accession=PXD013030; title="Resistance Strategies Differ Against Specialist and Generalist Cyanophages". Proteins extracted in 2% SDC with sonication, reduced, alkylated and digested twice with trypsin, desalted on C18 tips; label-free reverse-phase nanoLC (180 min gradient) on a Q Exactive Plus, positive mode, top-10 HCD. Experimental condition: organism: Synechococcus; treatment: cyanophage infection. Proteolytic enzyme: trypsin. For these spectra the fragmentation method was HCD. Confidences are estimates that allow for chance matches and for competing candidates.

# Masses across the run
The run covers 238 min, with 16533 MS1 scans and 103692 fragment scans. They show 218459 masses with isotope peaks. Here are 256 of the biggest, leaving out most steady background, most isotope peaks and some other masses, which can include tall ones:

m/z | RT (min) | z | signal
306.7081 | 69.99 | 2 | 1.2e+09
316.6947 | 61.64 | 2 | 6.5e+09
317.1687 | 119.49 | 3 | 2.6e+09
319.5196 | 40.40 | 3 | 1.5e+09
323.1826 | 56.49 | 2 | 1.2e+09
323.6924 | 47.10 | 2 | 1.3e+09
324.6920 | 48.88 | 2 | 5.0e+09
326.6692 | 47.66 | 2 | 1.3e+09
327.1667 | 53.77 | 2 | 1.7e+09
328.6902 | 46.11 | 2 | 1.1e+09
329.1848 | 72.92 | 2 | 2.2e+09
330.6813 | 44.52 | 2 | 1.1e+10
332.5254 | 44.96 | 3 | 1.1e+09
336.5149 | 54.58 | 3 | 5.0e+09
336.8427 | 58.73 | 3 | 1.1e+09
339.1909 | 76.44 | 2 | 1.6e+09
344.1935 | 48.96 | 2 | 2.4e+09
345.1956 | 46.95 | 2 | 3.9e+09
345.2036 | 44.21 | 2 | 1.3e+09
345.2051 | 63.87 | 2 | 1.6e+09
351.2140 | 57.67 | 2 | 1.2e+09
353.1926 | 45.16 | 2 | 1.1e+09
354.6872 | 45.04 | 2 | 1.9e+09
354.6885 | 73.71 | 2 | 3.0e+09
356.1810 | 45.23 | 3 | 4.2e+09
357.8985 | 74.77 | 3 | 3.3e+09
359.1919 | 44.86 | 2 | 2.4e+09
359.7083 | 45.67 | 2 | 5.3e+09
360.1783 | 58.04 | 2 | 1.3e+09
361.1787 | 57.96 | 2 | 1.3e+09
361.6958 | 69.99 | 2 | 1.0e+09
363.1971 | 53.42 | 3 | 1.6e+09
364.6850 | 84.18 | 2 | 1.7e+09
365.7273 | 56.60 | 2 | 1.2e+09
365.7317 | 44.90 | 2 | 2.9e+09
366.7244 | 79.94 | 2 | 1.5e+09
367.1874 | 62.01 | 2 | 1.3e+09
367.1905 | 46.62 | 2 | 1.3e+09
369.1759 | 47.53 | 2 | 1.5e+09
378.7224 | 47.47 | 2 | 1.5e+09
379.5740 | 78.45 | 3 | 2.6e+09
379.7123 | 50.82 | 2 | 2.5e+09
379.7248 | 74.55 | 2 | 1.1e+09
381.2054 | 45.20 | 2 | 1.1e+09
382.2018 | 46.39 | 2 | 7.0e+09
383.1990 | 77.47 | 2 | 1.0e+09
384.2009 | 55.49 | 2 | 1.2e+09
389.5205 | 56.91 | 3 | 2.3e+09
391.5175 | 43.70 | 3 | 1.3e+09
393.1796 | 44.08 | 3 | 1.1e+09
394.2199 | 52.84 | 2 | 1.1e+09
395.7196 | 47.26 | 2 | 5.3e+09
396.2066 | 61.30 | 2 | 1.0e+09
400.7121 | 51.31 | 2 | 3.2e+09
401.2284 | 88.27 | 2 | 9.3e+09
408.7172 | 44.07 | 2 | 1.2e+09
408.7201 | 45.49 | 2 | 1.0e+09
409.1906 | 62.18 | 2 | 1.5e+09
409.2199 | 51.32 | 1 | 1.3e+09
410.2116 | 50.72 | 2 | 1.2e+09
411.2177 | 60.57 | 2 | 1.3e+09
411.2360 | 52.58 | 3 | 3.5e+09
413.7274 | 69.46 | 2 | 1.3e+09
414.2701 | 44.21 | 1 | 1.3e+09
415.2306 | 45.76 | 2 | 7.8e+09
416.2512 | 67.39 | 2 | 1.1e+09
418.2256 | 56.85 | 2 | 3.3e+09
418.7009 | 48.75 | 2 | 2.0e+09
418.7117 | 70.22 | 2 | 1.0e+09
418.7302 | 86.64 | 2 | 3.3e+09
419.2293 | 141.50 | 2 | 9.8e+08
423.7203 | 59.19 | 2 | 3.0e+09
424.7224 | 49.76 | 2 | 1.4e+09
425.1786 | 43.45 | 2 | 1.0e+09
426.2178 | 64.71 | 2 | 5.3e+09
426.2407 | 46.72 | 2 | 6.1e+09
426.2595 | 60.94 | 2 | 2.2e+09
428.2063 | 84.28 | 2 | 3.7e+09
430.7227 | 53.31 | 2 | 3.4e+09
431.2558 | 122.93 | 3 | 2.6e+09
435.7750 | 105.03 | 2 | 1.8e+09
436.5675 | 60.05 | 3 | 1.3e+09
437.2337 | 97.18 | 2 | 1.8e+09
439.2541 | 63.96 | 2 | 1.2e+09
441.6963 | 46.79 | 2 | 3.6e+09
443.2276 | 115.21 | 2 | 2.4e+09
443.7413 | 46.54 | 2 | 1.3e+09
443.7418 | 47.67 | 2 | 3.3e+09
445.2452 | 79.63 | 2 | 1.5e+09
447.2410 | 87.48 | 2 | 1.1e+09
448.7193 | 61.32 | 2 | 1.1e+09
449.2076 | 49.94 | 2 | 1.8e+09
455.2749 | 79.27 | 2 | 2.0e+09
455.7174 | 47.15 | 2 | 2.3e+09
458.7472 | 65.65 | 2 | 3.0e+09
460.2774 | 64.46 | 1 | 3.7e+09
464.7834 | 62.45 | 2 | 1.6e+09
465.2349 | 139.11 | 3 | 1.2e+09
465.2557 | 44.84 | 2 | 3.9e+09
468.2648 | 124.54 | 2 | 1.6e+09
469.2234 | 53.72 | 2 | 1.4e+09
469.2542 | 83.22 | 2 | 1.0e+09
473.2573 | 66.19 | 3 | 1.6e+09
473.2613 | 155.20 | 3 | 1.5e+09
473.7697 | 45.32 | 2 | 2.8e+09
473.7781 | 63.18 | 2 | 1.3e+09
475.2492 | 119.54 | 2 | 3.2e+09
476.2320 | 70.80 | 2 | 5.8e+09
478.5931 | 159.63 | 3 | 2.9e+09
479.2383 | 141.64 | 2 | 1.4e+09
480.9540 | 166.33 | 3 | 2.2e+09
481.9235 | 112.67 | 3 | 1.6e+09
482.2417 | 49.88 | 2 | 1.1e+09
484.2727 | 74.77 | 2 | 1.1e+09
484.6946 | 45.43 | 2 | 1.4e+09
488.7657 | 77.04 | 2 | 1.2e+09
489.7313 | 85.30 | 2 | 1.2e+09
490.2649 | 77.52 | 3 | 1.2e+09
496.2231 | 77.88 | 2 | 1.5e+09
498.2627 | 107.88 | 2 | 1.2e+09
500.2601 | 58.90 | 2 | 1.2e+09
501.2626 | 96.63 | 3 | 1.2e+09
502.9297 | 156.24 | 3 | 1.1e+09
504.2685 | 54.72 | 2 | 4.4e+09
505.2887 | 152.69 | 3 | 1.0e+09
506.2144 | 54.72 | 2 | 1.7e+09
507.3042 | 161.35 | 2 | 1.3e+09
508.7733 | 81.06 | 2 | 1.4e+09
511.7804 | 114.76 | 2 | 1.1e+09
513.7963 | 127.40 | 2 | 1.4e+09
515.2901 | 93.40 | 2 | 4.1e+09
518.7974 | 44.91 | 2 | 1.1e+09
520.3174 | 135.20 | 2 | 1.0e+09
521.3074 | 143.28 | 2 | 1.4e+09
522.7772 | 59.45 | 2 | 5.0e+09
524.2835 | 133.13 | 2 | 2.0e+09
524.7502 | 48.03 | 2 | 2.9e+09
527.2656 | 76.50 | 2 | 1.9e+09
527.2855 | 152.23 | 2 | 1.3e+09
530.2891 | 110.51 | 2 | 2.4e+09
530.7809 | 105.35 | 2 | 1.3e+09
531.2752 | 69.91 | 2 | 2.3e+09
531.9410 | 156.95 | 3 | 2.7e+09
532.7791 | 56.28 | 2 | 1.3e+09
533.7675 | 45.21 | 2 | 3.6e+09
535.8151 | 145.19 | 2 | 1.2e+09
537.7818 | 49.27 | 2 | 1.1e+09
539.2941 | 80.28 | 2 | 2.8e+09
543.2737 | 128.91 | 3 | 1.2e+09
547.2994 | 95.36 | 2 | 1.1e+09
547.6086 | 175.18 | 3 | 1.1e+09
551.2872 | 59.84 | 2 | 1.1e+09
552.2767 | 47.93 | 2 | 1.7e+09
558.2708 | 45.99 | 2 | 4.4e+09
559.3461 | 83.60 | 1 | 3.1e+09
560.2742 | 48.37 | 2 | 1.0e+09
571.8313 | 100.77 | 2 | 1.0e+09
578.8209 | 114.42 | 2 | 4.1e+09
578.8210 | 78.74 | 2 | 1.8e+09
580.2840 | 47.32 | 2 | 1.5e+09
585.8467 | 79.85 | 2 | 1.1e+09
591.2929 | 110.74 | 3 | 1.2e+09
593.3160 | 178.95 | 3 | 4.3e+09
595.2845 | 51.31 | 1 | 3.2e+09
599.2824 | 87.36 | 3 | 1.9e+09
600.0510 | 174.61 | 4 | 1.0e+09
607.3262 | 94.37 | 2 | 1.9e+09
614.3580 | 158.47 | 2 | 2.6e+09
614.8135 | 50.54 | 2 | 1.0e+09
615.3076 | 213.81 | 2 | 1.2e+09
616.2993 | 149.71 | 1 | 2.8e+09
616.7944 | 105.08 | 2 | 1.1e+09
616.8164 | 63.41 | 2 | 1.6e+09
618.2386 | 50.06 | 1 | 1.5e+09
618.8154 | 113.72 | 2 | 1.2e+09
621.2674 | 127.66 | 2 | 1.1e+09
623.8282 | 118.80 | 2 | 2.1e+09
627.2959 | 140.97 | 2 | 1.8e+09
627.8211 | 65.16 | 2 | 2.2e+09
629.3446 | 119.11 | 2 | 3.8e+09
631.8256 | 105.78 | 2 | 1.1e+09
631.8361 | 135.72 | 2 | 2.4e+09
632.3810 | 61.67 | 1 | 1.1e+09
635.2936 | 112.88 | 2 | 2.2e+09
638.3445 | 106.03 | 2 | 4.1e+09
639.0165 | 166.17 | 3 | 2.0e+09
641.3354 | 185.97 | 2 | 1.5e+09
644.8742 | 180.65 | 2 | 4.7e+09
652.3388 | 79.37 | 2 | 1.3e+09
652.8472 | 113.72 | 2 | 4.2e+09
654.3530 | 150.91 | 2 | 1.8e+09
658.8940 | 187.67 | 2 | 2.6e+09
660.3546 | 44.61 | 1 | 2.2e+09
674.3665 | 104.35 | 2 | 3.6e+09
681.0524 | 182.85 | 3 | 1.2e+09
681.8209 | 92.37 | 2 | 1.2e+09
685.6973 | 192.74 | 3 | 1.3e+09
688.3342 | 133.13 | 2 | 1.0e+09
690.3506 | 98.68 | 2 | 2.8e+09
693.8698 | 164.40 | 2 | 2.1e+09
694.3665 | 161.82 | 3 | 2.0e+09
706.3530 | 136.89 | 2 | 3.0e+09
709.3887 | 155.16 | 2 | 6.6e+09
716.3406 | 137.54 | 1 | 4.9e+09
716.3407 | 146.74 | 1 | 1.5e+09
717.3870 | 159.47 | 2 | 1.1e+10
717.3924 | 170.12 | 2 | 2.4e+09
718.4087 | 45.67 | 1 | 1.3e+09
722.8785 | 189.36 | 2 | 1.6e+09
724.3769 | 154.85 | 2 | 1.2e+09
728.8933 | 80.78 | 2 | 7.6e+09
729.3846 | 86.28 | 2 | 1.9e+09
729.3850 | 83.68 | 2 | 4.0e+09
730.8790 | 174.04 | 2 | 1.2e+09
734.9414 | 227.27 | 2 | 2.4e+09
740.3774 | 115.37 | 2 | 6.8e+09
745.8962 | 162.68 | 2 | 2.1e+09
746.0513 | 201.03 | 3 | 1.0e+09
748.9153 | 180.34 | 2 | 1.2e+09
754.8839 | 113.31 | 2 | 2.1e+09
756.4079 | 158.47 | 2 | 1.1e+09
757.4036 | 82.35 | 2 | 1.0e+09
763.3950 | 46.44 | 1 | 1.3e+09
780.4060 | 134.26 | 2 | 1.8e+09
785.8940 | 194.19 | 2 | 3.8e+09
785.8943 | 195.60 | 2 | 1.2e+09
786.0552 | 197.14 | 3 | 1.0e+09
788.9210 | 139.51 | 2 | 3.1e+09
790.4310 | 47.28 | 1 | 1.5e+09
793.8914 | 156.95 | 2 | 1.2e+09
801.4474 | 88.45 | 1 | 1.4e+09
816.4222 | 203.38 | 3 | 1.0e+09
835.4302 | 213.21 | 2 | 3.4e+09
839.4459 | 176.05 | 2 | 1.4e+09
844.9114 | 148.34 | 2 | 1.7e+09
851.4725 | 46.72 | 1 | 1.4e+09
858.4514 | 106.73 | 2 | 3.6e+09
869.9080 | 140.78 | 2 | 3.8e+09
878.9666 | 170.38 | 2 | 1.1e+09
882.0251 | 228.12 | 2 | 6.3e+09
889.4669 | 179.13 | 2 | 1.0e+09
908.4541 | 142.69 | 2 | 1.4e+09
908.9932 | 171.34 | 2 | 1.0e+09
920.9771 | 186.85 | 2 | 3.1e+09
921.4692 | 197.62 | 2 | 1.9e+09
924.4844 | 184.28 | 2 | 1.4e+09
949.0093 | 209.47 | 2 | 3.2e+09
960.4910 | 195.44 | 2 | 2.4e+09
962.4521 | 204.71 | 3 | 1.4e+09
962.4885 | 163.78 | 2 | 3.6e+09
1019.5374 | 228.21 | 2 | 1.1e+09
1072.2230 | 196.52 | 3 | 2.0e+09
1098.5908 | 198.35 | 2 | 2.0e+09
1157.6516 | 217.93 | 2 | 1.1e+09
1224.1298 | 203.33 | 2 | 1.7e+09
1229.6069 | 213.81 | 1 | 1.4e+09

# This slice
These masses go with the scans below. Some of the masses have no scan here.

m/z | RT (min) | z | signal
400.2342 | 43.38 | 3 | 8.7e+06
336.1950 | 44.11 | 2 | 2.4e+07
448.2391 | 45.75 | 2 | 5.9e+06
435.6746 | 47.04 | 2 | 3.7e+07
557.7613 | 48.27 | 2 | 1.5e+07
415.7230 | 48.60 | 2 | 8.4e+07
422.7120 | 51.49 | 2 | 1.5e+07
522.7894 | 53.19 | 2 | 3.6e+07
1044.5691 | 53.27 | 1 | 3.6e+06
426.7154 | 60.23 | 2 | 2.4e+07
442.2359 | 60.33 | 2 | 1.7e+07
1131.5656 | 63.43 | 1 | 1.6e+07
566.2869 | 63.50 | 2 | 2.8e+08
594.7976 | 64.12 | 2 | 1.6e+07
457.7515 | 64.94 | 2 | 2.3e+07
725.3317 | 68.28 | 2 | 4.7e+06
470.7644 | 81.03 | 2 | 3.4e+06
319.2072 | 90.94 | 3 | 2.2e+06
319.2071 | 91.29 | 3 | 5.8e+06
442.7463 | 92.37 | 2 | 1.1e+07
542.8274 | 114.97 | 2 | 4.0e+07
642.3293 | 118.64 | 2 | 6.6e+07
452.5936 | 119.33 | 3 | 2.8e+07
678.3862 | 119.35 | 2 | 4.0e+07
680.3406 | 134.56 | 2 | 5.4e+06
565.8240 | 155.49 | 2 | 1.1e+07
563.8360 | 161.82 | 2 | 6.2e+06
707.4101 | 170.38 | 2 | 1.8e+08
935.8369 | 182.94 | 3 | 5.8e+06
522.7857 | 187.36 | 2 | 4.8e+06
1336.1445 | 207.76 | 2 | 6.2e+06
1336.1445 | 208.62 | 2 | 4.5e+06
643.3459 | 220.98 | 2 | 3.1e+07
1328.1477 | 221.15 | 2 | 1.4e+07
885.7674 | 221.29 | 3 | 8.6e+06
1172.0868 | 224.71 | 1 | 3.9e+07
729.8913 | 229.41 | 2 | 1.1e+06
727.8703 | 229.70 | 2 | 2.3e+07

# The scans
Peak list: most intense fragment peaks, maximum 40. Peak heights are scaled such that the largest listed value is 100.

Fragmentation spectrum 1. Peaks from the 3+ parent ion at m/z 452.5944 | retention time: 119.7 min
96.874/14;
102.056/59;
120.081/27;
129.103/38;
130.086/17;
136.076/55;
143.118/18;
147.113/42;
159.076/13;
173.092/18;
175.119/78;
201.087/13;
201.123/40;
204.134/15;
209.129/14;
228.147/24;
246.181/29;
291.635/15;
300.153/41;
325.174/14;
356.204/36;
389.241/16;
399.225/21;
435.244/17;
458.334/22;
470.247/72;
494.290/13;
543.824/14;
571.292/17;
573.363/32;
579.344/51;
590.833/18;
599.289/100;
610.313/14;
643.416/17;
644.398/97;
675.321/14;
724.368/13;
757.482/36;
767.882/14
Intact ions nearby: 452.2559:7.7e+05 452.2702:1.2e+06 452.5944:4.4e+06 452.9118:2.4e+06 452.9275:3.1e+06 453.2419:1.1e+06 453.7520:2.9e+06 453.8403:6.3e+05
Plausible peptides:
#1 RAQNELADLVVK	near certain
Fragment matches:
- 102.06: Imm-E
- 129.10: y1-18
- 130.09: y1-17
- 147.11: y1
- 228.15: b2
- 246.18: y2
- 291.64: b5-17^2
- 300.15: internal LAD
- 356.20: b3
- 399.23: internal ADLV
- 458.33: y4
- 470.25: b4
- 571.29: a5
- 573.36: y5
- 599.29: b5
- 644.40: y6
- 757.48: y7

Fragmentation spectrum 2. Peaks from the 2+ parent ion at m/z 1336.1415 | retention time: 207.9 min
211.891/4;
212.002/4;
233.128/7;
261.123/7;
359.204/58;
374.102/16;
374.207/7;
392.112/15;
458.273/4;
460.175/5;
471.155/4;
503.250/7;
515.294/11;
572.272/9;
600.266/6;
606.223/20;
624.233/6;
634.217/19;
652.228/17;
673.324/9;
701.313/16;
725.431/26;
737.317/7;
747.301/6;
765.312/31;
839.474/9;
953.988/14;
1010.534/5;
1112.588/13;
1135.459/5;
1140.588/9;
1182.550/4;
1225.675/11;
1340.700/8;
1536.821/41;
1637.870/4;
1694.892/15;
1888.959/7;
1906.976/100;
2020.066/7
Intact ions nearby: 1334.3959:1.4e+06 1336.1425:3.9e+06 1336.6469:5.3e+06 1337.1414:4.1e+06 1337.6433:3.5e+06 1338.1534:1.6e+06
Plausible peptides:
#1 EDM[Oxidation]PYLPDGTPVDIC[Carbamidomethyl]LNPLGVPSR	near certain
Fragment matches:
- 233.13: internal PY-28
- 261.12: internal PY
- 359.20: y3
- 374.10: b3-18
- 374.21: internal PYL
- 392.11: b3
- 458.27: y4
- 471.16: b4-18
- 515.29: y5
- 624.23: a5
- 634.22: b5-18
- 652.23: b5
- 701.31: b6-64
- 725.43: y7
- 737.32: a6
- 747.30: b6-18
- 765.31: b6
- 839.47: y8
- 953.99: y18^2
- 1010.53: y19^2
- 1112.59: y10
- 1135.46: b10
- 1140.59: y21^2
- 1225.68: y11
- 1340.70: y12
- 1536.82: y14
- 1637.87: y15
- 1694.89: y16
- 1888.96: y18-18
- 1906.98: y18
- 2020.07: y19

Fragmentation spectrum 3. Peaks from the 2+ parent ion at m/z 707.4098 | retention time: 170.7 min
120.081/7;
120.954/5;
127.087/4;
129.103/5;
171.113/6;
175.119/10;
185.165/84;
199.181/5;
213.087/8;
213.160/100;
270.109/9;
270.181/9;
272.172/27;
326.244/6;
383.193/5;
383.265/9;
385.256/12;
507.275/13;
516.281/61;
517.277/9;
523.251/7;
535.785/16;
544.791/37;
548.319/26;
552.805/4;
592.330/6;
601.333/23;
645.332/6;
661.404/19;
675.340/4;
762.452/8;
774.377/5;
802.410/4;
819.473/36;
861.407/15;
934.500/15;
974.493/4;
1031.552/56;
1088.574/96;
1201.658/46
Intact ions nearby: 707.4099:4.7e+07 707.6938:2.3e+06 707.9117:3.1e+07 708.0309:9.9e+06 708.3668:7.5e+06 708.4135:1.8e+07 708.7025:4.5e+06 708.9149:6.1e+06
Plausible peptides:
#1 VIIGPDGTIYLPR	near certain
Fragment matches:
- 171.11: internal IG
- 175.12: y1
- 185.17: a2
- 213.09: internal PD
- 213.16: b2
- 270.11: internal GPD
- 272.17: y2
- 326.24: b3
- 383.19: internal IGPD
- 383.27: b4
- 385.26: y3
- 507.28: y9-18^2
- 516.28: y9^2
- 535.79: y10-18^2
- 544.79: y10^2
- 548.32: y4
- 592.33: y11-18^2
- 601.33: y11^2
- 661.40: y5
- 762.45: y6
- 819.47: y7
- 934.50: y8
- 1031.55: y9
- 1088.57: y10
- 1201.66: y11

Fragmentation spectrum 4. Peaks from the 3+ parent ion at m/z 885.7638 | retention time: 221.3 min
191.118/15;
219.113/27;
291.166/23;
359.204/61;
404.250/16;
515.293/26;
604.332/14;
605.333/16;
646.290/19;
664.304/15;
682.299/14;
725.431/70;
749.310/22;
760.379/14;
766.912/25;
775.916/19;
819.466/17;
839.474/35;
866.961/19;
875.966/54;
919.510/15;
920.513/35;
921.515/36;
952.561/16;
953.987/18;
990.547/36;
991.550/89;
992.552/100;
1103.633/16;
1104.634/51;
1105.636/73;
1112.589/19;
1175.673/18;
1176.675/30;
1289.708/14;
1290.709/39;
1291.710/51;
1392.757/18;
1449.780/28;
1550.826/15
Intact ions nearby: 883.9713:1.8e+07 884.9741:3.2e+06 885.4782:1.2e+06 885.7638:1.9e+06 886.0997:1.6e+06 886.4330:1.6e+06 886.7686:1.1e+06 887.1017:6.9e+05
Relative to scan 2, the neutral mass is about 16.00 Da lighter. Shared peaks include scan 2's y3, y5, y7, y8, y10 and y18^2.
Plausible peptides:
#1 EDMPYLPDGTPVDIC[Carbamidomethyl]LNPLGVPSR	very likely
Fragment matches:
- 359.20: y3
- 515.29: y5
- 604.33: y11-18^2
- 725.43: y7
- 839.47: y8
- 952.56: y9
- 953.99: y18^2
- 1112.59: y10

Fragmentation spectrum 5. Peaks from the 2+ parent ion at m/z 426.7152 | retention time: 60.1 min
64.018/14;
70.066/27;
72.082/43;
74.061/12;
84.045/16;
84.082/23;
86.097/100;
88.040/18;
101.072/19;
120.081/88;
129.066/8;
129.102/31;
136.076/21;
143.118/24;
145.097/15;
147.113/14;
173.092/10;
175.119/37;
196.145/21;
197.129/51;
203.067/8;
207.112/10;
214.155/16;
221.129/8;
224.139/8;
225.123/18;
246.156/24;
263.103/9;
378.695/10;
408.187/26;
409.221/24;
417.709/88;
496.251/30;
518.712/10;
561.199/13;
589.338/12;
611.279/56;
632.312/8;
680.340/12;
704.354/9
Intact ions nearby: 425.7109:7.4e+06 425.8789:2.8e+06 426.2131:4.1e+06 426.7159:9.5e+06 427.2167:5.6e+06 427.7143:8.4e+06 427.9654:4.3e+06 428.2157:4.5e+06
Plausible peptides:
#1 QLDSYAR	near certain
Fragment matches:
- 84.05: Imm-Q-17
- 86.10: Imm-L/I
- 88.04: Imm-D
- 101.07: a1
- 136.08: Imm-Y
- 175.12: y1
- 203.07: internal DS
- 214.16: a2
- 224.14: b2-18
- 225.12: b2-17
- 246.16: y2
- 409.22: y3
- 417.71: prec-18^2
- 496.25: y4
- 611.28: y5

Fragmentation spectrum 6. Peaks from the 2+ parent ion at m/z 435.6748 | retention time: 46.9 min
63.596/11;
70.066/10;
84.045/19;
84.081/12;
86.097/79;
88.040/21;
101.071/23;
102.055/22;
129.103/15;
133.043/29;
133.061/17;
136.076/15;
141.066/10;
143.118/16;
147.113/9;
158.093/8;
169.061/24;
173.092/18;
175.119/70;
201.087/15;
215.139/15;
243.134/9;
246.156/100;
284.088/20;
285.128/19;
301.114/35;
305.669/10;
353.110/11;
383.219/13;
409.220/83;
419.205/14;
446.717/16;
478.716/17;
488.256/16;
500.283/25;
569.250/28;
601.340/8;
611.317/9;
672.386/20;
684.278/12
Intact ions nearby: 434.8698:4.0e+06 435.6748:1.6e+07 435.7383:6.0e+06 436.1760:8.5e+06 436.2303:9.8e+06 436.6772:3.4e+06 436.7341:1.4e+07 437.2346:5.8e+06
Plausible peptides:
#1 EGDC[Carbamidomethyl]YAR	near certain
Fragment matches:
- 84.05: Imm-E-18
- 88.04: Imm-D
- 102.06: a1
- 133.04: Imm-C(cam)
- 136.08: Imm-Y
- 158.09: y1-17
- 169.06: b2-18
- 175.12: y1
- 246.16: y2
- 284.09: b3-18
- 285.13: y4^2
- 409.22: y3
- 569.25: y4
- 684.28: y5

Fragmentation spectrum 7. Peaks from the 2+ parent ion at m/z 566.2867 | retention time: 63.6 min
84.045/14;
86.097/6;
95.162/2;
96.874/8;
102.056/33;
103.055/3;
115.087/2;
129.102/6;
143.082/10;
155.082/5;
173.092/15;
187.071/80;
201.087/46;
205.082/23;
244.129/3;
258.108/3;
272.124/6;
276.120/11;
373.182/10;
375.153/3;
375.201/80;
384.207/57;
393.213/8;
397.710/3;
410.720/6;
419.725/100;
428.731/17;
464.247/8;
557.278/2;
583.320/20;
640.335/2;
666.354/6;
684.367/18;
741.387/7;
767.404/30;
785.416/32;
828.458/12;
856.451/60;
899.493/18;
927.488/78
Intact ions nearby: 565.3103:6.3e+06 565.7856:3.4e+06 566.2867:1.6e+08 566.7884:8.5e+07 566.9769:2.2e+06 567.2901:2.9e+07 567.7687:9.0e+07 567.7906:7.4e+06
Plausible peptides:
#1 RSEPLTTAAEG	near certain
Fragment matches:
- 84.05: Imm-E-18
- 86.10: Imm-L/I
- 102.06: Imm-E
- 115.09: internal AA-28
- 143.08: internal AA
- 155.08: internal TA-18
- 173.09: internal TA
- 187.07: y2-18
- 201.09: internal AE
- 205.08: y2
- 244.13: internal TAA
- 258.11: y3-18
- 272.12: internal AAE
- 276.12: y3
- 373.18: b3
- 384.21: b7-18^2
- 393.21: b7^2
- 419.73: b8-18^2
- 428.73: b8^2
- 464.25: b9^2
- 557.28: prec-18^2
- 583.32: b5
- 666.35: b6-18
- 684.37: b6
- 741.39: y8-18
- 767.40: b7-18
- 785.42: b7
- 828.46: a8
- 856.45: b8
- 899.49: a9
- 927.49: b9

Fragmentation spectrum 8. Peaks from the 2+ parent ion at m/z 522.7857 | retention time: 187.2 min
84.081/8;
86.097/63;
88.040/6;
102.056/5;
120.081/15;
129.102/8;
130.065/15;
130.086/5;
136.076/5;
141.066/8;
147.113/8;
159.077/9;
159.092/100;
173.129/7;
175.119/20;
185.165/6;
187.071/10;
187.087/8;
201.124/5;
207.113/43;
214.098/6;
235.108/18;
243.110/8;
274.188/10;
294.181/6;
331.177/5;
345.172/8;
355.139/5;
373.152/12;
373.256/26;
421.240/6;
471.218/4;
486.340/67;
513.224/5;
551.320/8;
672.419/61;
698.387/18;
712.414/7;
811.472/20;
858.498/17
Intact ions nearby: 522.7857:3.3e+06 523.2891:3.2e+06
Plausible peptides:
#1 ADWWLVVR	near certain
Fragment matches:
- 86.10: Imm-L/I
- 88.04: Imm-D
- 159.08: a2
- 159.09: Imm-W
- 175.12: y1
- 187.07: b2
- 274.19: y2
- 355.14: b3-18
- 373.15: b3
- 373.26: y3
- 421.24: y6-17^2
- 486.34: y4
- 672.42: y5
- 858.50: y6

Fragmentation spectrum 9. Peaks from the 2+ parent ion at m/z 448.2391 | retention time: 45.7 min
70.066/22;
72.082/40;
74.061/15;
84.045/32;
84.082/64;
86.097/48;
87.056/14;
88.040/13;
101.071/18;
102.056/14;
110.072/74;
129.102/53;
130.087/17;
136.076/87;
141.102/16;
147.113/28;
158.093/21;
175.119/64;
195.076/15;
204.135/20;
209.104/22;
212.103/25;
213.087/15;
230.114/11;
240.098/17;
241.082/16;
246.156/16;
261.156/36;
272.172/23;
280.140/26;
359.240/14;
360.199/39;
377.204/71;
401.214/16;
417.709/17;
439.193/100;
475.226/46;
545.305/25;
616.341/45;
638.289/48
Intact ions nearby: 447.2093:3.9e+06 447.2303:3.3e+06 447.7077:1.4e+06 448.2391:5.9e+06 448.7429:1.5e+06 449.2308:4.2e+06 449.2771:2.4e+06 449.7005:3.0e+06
Plausible peptides:
#1 AAHAADIAR	near certain
Fragment matches:
- 86.10: Imm-L/I
- 88.04: Imm-D
- 110.07: Imm-H
- 158.09: y1-17
- 175.12: y1
- 246.16: y2
- 280.14: b3
- 359.24: y3
- 377.20: y7^2
- 545.31: y5
- 616.34: y6

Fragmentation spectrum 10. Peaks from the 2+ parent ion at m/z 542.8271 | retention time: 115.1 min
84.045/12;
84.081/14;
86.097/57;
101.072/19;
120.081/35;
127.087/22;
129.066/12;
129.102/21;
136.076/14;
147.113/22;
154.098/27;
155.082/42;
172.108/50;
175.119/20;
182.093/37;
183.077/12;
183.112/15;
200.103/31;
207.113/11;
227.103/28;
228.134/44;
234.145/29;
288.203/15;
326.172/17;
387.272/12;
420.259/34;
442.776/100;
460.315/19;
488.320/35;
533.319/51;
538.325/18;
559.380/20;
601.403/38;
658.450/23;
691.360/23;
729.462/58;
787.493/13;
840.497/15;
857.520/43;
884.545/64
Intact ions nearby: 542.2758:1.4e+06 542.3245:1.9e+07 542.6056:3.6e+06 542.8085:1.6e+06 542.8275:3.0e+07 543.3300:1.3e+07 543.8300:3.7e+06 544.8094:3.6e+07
Plausible peptides:
#1 GAVQQLTVIR	near certain
Fragment matches:
- 84.05: Imm-Q-17
- 86.10: Imm-L/I
- 101.07: a2
- 129.07: b2
- 175.12: y1
- 228.13: b3
- 288.20: y2
- 387.27: y3
- 420.26: y7-18^2
- 488.32: y4
- 601.40: y5
- 729.46: y6
- 840.50: y7-17
- 857.52: y7

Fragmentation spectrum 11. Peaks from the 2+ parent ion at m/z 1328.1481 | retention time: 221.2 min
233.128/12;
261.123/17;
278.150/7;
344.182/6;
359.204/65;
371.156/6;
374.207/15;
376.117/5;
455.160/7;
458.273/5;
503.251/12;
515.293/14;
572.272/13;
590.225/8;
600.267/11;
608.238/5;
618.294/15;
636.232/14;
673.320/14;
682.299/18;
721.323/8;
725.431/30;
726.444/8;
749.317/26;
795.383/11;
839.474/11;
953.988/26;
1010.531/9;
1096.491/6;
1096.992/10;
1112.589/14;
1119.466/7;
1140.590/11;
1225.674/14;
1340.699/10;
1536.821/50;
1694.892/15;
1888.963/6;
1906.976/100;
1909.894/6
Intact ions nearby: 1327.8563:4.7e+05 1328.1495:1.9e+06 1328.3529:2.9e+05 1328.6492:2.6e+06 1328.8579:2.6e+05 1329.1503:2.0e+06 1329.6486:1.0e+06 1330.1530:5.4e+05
Same neutral mass as scan 4, in a different charge state and at about the same time. Recurring here: scan 4's y3, y5, y7, y8, y10 and y18^2.
Plausible peptides:
#1 EDMPYLPDGTPVDIC[Carbamidomethyl]LNPLGVPSR	near certain
Fragment matches:
- 233.13: internal PY-28
- 261.12: internal PY
- 359.20: y3
- 371.16: internal PDGT
- 374.21: internal PYL
- 376.12: b3
- 455.16: b4-18
- 458.27: y4
- 515.29: y5
- 608.24: a5
- 636.23: b5
- 721.32: a6
- 725.43: y7
- 749.32: b6
- 839.47: y8
- 953.99: y18^2
- 1010.53: y19^2
- 1112.59: y10
- 1119.47: b10
- 1140.59: y21^2
- 1225.67: y11
- 1340.70: y12
- 1536.82: y14
- 1694.89: y16
- 1888.96: y18-18
- 1906.98: y18

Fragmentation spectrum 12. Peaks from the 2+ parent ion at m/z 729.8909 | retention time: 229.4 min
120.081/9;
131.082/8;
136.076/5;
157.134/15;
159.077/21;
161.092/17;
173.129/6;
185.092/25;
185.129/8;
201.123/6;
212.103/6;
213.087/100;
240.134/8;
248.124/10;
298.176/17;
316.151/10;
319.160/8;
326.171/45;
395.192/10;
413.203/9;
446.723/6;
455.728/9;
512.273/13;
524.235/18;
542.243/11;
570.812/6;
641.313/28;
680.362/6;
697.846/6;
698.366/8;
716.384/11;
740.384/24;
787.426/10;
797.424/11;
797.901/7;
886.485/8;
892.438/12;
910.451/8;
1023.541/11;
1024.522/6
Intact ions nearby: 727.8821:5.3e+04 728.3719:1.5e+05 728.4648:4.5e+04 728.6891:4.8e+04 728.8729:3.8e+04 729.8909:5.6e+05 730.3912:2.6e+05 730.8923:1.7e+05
Plausible peptides:
#1 [Delta:H(2)C(2)]-DAISEVVSTLVASAA	very likely
Fragment matches:
- 131.08: internal AS-28
- 157.13: internal AI-28
- 159.08: internal AS
- 161.09: y2
- 173.13: internal IS-28
- 185.09: a2
- 185.13: internal AI
- 201.12: internal IS
- 213.09: b2
- 248.12: y3
- 298.18: a3
- 316.15: internal SEV
- 319.16: y4
- 326.17: b3
- 395.19: b4-18
- 413.20: b4
- 524.24: b5-18
- 542.24: b5
- 641.31: b6
- 740.38: b7
- 910.45: b9-18
- 1023.54: b10-18

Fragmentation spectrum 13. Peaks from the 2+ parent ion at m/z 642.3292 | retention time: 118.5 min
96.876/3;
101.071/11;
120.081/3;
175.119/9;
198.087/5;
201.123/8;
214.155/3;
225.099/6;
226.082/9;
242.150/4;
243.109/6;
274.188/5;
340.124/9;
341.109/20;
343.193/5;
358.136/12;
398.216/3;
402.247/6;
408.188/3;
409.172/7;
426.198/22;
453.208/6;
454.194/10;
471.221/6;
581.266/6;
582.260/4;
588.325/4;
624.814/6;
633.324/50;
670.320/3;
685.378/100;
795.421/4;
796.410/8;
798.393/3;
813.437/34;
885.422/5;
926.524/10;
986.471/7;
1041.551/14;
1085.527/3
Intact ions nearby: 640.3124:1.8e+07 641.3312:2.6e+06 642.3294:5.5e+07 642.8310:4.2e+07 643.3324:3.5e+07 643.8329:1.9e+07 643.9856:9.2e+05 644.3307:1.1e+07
Plausible peptides:
#1 QNDIQPWQVR	near certain
Fragment matches:
- 101.07: a1
- 175.12: y1
- 214.16: internal IQ-28
- 225.10: b2-18
- 226.08: b2-17
- 242.15: internal IQ
- 243.11: b2
- 274.19: y2
- 340.12: b3-18
- 341.11: b3-17
- 343.19: y5^2
- 358.14: b3
- 402.25: y3
- 453.21: b4-18
- 454.19: b4-17
- 471.22: b4
- 581.27: b5-18
- 588.33: y4
- 633.32: prec-18^2
- 685.38: y5
- 796.41: y6-17
- 813.44: y6
- 926.52: y7
- 1041.55: y8

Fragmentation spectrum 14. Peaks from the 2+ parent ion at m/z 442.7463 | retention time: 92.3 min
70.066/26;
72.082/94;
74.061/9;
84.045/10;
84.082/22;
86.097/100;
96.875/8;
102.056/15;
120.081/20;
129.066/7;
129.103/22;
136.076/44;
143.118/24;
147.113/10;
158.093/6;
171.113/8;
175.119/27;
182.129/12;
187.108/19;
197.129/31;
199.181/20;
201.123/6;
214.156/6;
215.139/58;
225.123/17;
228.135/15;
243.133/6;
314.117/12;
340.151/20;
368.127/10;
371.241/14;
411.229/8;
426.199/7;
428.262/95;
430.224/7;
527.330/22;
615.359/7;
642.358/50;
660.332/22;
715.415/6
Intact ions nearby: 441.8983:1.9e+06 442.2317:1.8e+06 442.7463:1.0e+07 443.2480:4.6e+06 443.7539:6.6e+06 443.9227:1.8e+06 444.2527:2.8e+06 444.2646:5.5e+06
Plausible peptides:
#1 EIDVGPVR	near certain
Fragment matches:
- 70.07: Imm-P
- 72.08: Imm-V
- 84.05: Imm-E-18
- 86.10: Imm-L/I
- 102.06: a1
- 158.09: y1-17
- 175.12: y1
- 197.13: internal PV
- 215.14: a2
- 225.12: b2-18
- 243.13: b2
- 340.15: b3-18
- 371.24: y3
- 428.26: y4
- 527.33: y5
- 642.36: y6

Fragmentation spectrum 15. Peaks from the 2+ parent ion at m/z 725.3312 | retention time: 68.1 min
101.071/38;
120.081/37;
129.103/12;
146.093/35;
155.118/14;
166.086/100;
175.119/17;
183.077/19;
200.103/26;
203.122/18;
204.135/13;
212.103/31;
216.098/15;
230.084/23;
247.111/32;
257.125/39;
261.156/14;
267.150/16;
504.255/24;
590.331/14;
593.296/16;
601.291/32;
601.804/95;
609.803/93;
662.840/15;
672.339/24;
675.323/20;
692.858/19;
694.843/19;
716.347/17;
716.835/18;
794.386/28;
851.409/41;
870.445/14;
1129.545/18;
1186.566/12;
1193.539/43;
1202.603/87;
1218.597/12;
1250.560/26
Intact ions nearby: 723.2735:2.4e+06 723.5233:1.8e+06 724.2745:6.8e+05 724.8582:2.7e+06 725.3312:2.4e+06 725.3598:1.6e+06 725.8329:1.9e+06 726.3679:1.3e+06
Plausible peptides: unassigned

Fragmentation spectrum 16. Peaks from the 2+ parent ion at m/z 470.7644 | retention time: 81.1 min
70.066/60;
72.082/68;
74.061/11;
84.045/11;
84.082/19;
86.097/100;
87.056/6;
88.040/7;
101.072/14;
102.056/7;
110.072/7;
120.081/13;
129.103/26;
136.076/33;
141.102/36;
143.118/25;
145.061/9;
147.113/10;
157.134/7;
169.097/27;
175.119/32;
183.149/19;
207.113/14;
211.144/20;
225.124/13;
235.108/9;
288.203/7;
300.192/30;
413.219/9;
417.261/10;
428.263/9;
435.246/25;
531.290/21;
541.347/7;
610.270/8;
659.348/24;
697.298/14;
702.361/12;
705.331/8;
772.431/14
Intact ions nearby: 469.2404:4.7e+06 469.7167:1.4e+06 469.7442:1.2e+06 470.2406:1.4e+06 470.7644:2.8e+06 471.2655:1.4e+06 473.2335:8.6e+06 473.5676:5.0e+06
Plausible peptides:
#1 APIQGLADR	near certain
Fragment matches:
- 70.07: Imm-P
- 84.05: Imm-Q-17
- 86.10: Imm-L/I
- 88.04: Imm-D
- 101.07: Imm-Q
- 141.10: a2
- 169.10: b2
- 175.12: y1
- 183.15: internal PI-28
- 211.14: internal PI
- 435.25: y8^2
- 531.29: y5
- 659.35: y6
- 772.43: y7

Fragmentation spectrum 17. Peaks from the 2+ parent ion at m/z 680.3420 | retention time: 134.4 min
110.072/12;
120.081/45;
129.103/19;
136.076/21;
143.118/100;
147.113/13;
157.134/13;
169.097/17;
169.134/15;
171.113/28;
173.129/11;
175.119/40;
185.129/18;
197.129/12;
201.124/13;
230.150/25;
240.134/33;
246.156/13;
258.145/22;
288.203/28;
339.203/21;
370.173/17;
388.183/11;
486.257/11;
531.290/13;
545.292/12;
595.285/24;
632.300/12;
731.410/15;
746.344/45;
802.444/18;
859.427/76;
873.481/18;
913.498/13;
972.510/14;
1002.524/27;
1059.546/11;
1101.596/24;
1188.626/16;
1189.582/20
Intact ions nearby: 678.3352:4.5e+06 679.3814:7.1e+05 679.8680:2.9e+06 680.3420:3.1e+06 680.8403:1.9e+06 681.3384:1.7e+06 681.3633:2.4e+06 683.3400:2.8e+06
Plausible peptides:
#1 VSNSIINADAEAR	very likely
Fragment matches:
- 169.10: b2-18
- 175.12: y1
- 246.16: y2
- 370.17: b4-18
- 388.18: b4
- 632.30: y6
- 746.34: y7
- 859.43: y8
- 972.51: y9
- 1059.55: y10

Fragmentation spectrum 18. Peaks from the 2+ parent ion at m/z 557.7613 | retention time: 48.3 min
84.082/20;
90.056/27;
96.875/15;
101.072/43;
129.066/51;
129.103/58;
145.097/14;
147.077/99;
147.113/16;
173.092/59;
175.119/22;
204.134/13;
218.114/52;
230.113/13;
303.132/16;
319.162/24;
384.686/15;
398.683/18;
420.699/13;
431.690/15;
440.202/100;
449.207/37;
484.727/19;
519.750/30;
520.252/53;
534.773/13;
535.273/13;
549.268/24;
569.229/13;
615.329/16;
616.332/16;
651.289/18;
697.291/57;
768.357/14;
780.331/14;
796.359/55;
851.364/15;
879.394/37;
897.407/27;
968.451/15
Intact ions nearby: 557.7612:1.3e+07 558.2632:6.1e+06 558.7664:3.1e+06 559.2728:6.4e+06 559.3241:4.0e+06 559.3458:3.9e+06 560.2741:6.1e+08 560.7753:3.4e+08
Plausible peptides:
#1 TSHGGEQVTAGA	near certain
Fragment matches:
- 90.06: y1
- 101.07: Imm-Q
- 129.07: y2-18
- 145.10: internal TA-28
- 147.08: y2
- 173.09: internal TA
- 218.11: y3
- 230.11: internal TAG
- 319.16: y4
- 398.68: b8^2
- 440.20: b9-18^2
- 449.21: b9^2
- 484.73: b10^2
- 569.23: b6
- 697.29: b7
- 796.36: b8
- 879.39: b9-18
- 897.41: b9
- 968.45: b10

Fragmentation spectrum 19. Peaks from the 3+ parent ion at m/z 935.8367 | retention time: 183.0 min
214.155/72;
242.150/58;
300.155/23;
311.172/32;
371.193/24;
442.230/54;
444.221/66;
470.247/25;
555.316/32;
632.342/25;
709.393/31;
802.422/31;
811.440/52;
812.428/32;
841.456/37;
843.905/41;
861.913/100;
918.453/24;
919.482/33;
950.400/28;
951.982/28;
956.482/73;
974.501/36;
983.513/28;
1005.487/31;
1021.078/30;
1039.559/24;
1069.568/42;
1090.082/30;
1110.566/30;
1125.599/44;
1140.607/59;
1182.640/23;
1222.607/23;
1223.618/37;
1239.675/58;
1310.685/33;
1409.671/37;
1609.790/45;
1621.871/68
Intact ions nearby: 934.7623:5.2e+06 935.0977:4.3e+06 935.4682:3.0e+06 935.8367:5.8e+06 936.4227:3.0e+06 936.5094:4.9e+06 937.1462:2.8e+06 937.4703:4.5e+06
Plausible peptides:
#1 AAVEAIATLQSQPTLSINALQDVHGTR selected as M+1	very likely
Fragment matches:
- 214.16: a3
- 242.15: b3
- 300.16: internal AVE
- 371.19: b4
- 442.23: b5
- 470.25: y4
- 555.32: b6
- 709.39: b8-18
- 811.44: y15^2
- 974.50: y18-17^2
- 1039.56: y19^2
- 1090.08: y20^2
- 1110.57: y10
- 1125.60: y21^2
- 1310.69: y12
- 1621.87: y15

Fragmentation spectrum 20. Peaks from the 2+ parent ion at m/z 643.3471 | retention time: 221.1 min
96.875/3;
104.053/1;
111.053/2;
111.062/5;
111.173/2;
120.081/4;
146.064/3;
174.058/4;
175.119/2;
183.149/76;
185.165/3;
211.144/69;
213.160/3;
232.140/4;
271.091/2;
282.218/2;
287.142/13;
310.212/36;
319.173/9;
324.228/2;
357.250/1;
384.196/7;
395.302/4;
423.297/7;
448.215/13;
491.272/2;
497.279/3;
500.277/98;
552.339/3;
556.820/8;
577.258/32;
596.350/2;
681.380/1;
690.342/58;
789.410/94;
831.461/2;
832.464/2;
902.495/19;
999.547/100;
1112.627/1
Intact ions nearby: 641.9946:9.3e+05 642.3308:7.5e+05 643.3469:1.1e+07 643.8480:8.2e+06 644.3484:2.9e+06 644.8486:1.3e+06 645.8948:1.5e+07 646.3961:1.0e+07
Plausible peptides:
#1 [Acetyl]-MIPIVIEESGR	near certain
Fragment matches:
- 104.05: Imm-M
- 146.06: a1
- 174.06: b1
- 175.12: y1
- 183.15: internal IP-28
- 185.17: internal IV-28
- 211.14: internal IP
- 213.16: internal IV
- 232.14: y2
- 287.14: b2
- 310.21: internal PIV
- 319.17: y3
- 324.23: internal IPI
- 384.20: b3
- 423.30: internal IPIV
- 448.22: y4
- 491.27: y9-18^2
- 497.28: b4
- 500.28: y9^2
- 552.34: internal PIVIE
- 556.82: y10^2
- 577.26: y5
- 596.35: b5
- 681.38: internal PIVIEE
- 690.34: y6
- 789.41: y7
- 902.50: y8
- 999.55: y9
- 1112.63: y10

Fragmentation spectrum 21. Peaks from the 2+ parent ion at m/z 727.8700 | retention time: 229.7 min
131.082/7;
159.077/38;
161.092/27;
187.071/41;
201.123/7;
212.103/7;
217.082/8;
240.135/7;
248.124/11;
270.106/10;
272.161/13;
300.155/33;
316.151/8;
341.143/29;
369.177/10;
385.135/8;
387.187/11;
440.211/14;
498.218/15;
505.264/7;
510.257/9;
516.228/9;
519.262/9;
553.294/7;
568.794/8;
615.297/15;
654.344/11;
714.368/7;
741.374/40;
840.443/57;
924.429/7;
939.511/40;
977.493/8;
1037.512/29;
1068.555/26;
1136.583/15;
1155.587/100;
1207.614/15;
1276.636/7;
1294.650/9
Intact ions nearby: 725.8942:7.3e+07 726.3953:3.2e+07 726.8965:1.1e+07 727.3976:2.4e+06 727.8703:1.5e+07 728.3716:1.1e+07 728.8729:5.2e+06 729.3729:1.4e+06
Plausible peptides: unknown

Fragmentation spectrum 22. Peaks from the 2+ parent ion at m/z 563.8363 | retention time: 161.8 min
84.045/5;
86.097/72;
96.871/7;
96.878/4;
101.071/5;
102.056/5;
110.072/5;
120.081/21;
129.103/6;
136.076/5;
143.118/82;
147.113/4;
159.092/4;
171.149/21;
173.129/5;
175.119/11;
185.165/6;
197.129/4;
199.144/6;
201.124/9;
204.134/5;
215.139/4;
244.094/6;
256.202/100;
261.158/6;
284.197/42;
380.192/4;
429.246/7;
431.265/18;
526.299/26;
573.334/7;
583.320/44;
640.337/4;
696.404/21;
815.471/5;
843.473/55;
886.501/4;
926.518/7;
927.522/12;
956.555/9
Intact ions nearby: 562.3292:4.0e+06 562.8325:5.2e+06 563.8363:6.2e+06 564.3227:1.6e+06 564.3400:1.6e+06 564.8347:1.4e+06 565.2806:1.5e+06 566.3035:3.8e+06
Plausible peptides:
#1 [Carbamidomethyl]-LLFLGPPGAGK	very likely
Fragment matches:
- 86.10: Imm-L/I
- 120.08: Imm-F
- 129.10: y1-18
- 143.12: a1
- 147.11: y1
- 204.13: y2
- 256.20: a2
- 261.16: internal LF
- 284.20: b2
- 380.19: internal PPGAG
- 429.25: y5
- 431.27: b3
- 526.30: y6
- 583.32: y7
- 696.40: y8
- 843.47: y9
- 956.56: y10

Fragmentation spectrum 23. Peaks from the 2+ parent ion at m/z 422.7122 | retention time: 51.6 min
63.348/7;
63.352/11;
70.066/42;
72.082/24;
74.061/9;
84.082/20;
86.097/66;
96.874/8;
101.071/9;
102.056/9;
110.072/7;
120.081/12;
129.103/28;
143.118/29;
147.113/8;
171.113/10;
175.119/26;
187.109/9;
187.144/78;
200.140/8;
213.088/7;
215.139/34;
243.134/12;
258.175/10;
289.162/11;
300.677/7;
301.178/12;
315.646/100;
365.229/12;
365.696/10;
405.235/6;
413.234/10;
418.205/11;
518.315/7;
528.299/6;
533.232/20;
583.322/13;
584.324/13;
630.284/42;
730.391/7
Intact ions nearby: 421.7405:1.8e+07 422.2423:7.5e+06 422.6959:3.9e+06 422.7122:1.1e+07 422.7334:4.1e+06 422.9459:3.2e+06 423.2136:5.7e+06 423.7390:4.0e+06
Plausible peptides:
#1 TLPN[Deamidated]ENR	near certain
Fragment matches:
- 70.07: Imm-P
- 74.06: a1
- 86.10: Imm-L/I
- 102.06: Imm-E
- 175.12: y1
- 187.14: a2
- 213.09: internal PN[Deamidated]
- 215.14: b2
- 289.16: y2
- 315.65: y5^2
- 418.21: y3
- 533.23: y4
- 630.28: y5

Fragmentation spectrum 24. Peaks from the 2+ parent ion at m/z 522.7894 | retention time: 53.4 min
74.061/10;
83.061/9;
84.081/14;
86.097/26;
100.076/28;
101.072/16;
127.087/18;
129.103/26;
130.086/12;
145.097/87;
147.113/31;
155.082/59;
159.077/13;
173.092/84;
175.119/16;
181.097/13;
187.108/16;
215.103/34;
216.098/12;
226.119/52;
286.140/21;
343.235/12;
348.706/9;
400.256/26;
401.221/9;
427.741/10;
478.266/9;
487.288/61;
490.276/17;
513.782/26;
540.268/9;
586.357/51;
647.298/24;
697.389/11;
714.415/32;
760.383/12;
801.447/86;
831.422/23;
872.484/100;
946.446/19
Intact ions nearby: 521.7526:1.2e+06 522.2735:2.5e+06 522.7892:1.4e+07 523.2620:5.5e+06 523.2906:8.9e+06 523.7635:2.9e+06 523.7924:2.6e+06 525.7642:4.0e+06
Plausible peptides:
#1 ATASQVSGPVK	near certain
Fragment matches:
- 74.06: Imm-T
- 84.08: Imm-K-17
- 101.07: Imm-Q
- 129.10: y1-18
- 130.09: y1-17
- 145.10: a2
- 147.11: y1
- 155.08: b2-18
- 159.08: internal AS
- 173.09: b2
- 187.11: internal VS
- 216.10: internal SQ
- 226.12: b3-18
- 343.24: y3
- 348.71: y7-18^2
- 400.26: y4
- 427.74: y9-18^2
- 478.27: y10-18^2
- 487.29: y5
- 513.78: prec-18^2
- 586.36: y6
- 697.39: y7-17
- 714.42: y7
- 801.45: y8
- 872.48: y9

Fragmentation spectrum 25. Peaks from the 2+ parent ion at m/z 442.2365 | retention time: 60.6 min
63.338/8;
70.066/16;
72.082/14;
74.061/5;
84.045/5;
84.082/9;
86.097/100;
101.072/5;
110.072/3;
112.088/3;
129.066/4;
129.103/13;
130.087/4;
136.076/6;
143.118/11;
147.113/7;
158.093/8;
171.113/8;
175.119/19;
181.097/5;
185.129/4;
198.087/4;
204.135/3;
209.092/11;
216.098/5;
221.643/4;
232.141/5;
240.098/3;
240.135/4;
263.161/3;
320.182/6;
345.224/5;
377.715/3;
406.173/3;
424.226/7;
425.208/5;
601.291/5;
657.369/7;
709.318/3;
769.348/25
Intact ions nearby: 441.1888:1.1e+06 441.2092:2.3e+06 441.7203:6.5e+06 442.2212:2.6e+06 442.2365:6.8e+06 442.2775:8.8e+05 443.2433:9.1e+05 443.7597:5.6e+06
Plausible peptides:
#1 EPGGTPLGR	very likely
Fragment matches:
- 70.07: Imm-P
- 74.06: Imm-T
- 84.05: Imm-E-18
- 86.10: Imm-L/I
- 112.09: Imm-R-17
- 143.12: internal LG-28
- 158.09: y1-17
- 171.11: internal LG
- 175.12: y1
- 198.09: internal GGT-18
- 209.09: b2-18
- 216.10: internal GGT
- 221.64: y4^2
- 232.14: y2
- 263.16: y5-18^2
- 320.18: y7-18^2
- 345.22: y3
- 377.72: y8^2
- 657.37: y7

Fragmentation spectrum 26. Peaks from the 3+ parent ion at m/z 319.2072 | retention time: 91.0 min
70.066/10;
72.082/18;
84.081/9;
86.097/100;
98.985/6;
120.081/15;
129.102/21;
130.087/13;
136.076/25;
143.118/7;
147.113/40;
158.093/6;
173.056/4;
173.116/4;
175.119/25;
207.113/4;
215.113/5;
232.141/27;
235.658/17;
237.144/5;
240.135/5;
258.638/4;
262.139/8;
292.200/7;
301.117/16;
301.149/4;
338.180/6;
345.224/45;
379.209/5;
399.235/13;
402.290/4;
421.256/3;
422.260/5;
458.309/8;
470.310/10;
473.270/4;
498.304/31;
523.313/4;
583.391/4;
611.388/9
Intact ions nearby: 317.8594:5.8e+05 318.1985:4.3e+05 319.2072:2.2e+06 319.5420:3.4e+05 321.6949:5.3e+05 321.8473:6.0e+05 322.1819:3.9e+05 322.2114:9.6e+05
Plausible peptides:
#1 LREVLLGR	near certain
Fragment matches:
- 72.08: Imm-V
- 86.10: Imm-L/I
- 158.09: y1-17
- 173.12: y3^2
- 175.12: y1
- 215.11: y2-17
- 232.14: y2
- 345.22: y3
- 399.24: b3
- 458.31: y4
- 470.31: a4
- 498.30: b4
- 583.39: a5
- 611.39: b5

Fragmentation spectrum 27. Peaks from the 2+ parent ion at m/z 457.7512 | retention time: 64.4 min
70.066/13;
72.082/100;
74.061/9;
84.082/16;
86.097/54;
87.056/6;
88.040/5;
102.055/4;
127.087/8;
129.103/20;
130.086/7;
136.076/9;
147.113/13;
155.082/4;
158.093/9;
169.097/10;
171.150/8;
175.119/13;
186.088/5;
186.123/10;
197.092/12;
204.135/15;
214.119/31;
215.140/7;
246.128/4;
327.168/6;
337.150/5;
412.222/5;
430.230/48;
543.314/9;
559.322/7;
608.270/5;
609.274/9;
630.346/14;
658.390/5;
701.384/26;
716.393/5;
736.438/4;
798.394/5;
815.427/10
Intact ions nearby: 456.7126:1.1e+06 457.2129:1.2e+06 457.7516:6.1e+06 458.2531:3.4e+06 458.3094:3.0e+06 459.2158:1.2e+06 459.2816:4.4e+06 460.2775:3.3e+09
Plausible peptides:
#1 VNASLPEGK	near certain
Fragment matches:
- 70.07: Imm-P
- 72.08: Imm-V
- 84.08: Imm-K-17
- 86.10: Imm-L/I
- 87.06: Imm-N
- 102.06: Imm-E
- 129.10: y1-18
- 130.09: y1-17
- 147.11: y1
- 158.09: internal NA-28
- 186.09: internal NA
- 186.12: a2
- 197.09: b2-17
- 204.14: y2
- 214.12: b2
- 412.22: y4-18
- 430.23: y4
- 543.31: y5
- 630.35: y6
- 701.38: y7
- 798.39: y8-17
- 815.43: y8

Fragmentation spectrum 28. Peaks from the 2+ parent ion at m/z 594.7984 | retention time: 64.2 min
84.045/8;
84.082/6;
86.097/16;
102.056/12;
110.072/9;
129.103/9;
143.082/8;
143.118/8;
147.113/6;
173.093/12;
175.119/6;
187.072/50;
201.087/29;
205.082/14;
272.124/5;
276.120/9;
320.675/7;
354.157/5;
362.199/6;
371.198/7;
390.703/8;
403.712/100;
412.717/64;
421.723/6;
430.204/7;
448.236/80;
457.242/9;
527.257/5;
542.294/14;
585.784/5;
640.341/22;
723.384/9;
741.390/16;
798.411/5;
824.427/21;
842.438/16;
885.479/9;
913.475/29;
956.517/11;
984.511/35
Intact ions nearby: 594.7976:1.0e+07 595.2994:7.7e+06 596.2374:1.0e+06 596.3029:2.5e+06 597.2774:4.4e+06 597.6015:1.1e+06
Plausible peptides:
#1 [Carbamidomethyl]-RSEPLTTAAEG	toss-up
#2 RSE[Carbamidomethyl]PLTTAAEG	long shot
The site of the modification is ambiguous.
Fragment matches for the leading candidate:
- 84.05: Imm-E-18
- 86.10: Imm-L/I
- 102.06: Imm-E
- 143.08: internal AA
- 173.09: internal TA
- 187.07: y2-18
- 201.09: internal AE
- 205.08: y2
- 272.12: internal AAE
- 276.12: y3
- 320.68: b5^2
- 371.20: b6^2
- 412.72: b7-18^2
- 421.72: b7^2
- 430.20: b3
- 448.24: b8-18^2
- 457.24: b8^2
- 527.26: b4
- 640.34: b5
- 723.38: b6-18
- 741.39: b6
- 824.43: b7-18
- 842.44: b7
- 885.48: a8
- 913.48: b8
- 956.52: a9
- 984.51: b9

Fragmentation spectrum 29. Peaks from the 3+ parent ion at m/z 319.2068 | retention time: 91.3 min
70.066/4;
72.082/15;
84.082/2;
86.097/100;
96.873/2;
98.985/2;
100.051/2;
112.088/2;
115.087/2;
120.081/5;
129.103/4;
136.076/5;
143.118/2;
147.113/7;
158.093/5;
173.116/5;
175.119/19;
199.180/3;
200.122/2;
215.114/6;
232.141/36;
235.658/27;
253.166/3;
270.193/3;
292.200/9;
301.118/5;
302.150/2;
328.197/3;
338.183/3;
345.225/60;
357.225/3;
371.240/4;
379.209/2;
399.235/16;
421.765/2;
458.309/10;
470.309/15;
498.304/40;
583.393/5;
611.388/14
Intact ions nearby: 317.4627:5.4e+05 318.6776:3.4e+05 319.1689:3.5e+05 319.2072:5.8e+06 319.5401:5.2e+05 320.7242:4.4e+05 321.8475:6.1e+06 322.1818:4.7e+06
Same precursor as scan 26 and at about the same time. Recurring here: that scan's b3, b4, b5, y1, y2, y3, y3^2 and y4.
Plausible peptides:
#1 LREVLLGR	near certain
Fragment matches:
- 72.08: Imm-V
- 86.10: Imm-L/I
- 112.09: Imm-R-17
- 158.09: y1-17
- 173.12: y3^2
- 175.12: y1
- 200.12: b3^2
- 215.11: y2-17
- 232.14: y2
- 253.17: b2-17
- 270.19: b2
- 328.20: y3-17
- 345.23: y3
- 371.24: a3
- 399.24: b3
- 421.77: y7^2
- 458.31: y4
- 470.31: a4
- 498.30: b4
- 583.39: a5
- 611.39: b5

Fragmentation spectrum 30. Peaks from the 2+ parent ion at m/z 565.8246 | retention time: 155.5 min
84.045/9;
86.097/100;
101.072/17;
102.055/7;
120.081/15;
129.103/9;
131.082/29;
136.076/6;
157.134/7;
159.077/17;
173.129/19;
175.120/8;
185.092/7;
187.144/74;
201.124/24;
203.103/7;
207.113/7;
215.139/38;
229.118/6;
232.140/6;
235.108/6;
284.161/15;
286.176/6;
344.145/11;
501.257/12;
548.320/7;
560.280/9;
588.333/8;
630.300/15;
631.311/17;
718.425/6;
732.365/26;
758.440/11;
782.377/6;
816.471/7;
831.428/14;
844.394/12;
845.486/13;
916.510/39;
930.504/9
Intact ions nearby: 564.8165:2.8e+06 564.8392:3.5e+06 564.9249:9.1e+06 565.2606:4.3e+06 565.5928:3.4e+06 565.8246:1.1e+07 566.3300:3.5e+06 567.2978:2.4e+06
Plausible peptides:
#1 TLASGIADALAK	very likely
Fragment matches:
- 86.10: Imm-L/I
- 129.10: y1-18
- 131.08: internal AS-28
- 159.08: internal AS
- 187.14: a2
- 201.12: y2-17
- 215.14: b2
- 286.18: b3
- 588.33: y6
- 758.44: y8
- 916.51: y10

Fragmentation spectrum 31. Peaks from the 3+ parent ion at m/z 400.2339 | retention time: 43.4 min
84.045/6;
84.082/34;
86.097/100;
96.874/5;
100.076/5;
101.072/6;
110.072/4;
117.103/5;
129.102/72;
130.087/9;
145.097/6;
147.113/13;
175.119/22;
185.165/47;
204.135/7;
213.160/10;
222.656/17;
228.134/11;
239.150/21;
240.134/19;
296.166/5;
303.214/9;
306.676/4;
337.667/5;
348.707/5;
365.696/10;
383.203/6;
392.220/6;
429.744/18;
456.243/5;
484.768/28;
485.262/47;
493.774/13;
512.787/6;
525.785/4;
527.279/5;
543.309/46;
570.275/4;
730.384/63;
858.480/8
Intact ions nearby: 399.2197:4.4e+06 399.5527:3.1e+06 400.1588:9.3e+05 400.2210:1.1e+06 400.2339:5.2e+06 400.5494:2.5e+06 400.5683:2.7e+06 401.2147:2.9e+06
Plausible peptides:
#1 IVQKPNSEKR	near certain
Fragment matches:
- 84.05: Imm-E-18
- 84.08: Imm-K-17
- 86.10: Imm-L/I
- 101.07: Imm-Q
- 175.12: y1
- 185.17: a2
- 213.16: b2
- 228.13: internal VQ
- 303.21: y2
- 365.70: y6^2
- 429.74: y7^2
- 484.77: y8-18^2
- 485.26: y8-17^2
- 493.77: y8^2
- 543.31: y9^2
- 730.38: y6
- 858.48: y7

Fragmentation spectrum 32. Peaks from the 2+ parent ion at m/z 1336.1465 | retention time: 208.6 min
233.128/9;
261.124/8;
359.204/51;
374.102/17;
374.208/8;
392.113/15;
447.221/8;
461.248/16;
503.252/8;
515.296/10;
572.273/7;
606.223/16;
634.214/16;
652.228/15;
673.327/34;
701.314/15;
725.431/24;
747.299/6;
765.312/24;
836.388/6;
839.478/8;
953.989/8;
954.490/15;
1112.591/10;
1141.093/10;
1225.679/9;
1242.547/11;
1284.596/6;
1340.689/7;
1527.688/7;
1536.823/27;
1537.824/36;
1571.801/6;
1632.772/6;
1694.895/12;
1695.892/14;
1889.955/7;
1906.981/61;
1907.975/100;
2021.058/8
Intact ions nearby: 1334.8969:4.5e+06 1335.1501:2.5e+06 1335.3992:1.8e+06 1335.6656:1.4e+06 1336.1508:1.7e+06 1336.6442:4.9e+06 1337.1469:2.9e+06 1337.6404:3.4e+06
The same precursor as scan 2. The peaks in common include that scan's y8, y10, y11, y12, y14, y16, y18 and y18^2.
Plausible peptides:
#1 EDM[Oxidation]PYLPDGTPVDIC[Carbamidomethyl]LNPLGVPSR	near certain
Fragment matches:
- 233.13: internal PY-28
- 261.12: internal PY
- 359.20: y3
- 374.10: b3-18
- 374.21: internal PYL
- 392.11: b3
- 515.30: y5
- 634.21: b5-18
- 652.23: b5
- 701.31: b6-64
- 725.43: y7
- 747.30: b6-18
- 765.31: b6
- 839.48: y8
- 953.99: y18^2
- 954.49: y18^2 isotope
- 1112.59: y10
- 1225.68: y11
- 1340.69: y12
- 1536.82: y14
- 1537.82: y14 isotope
- 1694.90: y16
- 1695.89: y16 isotope
- 1889.96: y18-17
- 1906.98: y18
- 1907.98: y18 isotope

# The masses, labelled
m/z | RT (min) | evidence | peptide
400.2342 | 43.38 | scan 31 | IVQKPNSEKR
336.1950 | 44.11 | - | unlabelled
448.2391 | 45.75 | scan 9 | AAHAADIAR
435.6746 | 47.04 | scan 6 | EGDC[Carbamidomethyl]YAR
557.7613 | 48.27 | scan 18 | TSHGGEQVTAGA
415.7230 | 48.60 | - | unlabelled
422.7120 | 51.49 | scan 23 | TLPN[Deamidated]ENR
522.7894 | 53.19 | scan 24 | ATASQVSGPVK
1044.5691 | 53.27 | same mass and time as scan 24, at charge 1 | ATASQVSGPVK
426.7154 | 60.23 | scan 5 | QLDSYAR
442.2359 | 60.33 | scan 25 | EPGGTPLGR
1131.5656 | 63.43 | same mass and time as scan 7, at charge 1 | RSEPLTTAAEG
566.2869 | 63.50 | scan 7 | RSEPLTTAAEG
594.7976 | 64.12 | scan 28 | [Carbamidomethyl]-RSEPLTTAAEG (only a guess)
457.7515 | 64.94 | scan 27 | VNASLPEGK
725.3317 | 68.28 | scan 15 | unlabelled
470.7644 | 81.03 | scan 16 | APIQGLADR
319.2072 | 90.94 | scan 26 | LREVLLGR
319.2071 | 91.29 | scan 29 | LREVLLGR
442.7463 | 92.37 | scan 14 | EIDVGPVR
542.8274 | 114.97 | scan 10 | GAVQQLTVIR
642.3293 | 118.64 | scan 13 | QNDIQPWQVR
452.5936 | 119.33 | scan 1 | RAQNELADLVVK
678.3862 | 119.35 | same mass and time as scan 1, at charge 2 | RAQNELADLVVK
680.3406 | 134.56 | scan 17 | VSNSIINADAEAR
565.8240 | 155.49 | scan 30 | TLASGIADALAK
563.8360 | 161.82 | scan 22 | [Carbamidomethyl]-LLFLGPPGAGK
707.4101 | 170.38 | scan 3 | VIIGPDGTIYLPR
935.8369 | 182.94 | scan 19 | AAVEAIATLQSQPTLSINALQDVHGTR selected as M+1
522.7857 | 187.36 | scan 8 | ADWWLVVR
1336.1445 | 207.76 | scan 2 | EDM[Oxidation]PYLPDGTPVDIC[Carbamidomethyl]LNPLGVPSR
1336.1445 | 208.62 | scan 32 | EDM[Oxidation]PYLPDGTPVDIC[Carbamidomethyl]LNPLGVPSR
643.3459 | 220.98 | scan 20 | [Acetyl]-MIPIVIEESGR
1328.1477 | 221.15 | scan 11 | EDMPYLPDGTPVDIC[Carbamidomethyl]LNPLGVPSR
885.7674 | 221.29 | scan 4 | EDMPYLPDGTPVDIC[Carbamidomethyl]LNPLGVPSR
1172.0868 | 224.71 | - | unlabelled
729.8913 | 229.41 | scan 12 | [Delta:H(2)C(2)]-DAISEVVSTLVASAA
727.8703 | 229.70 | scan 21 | unlabelled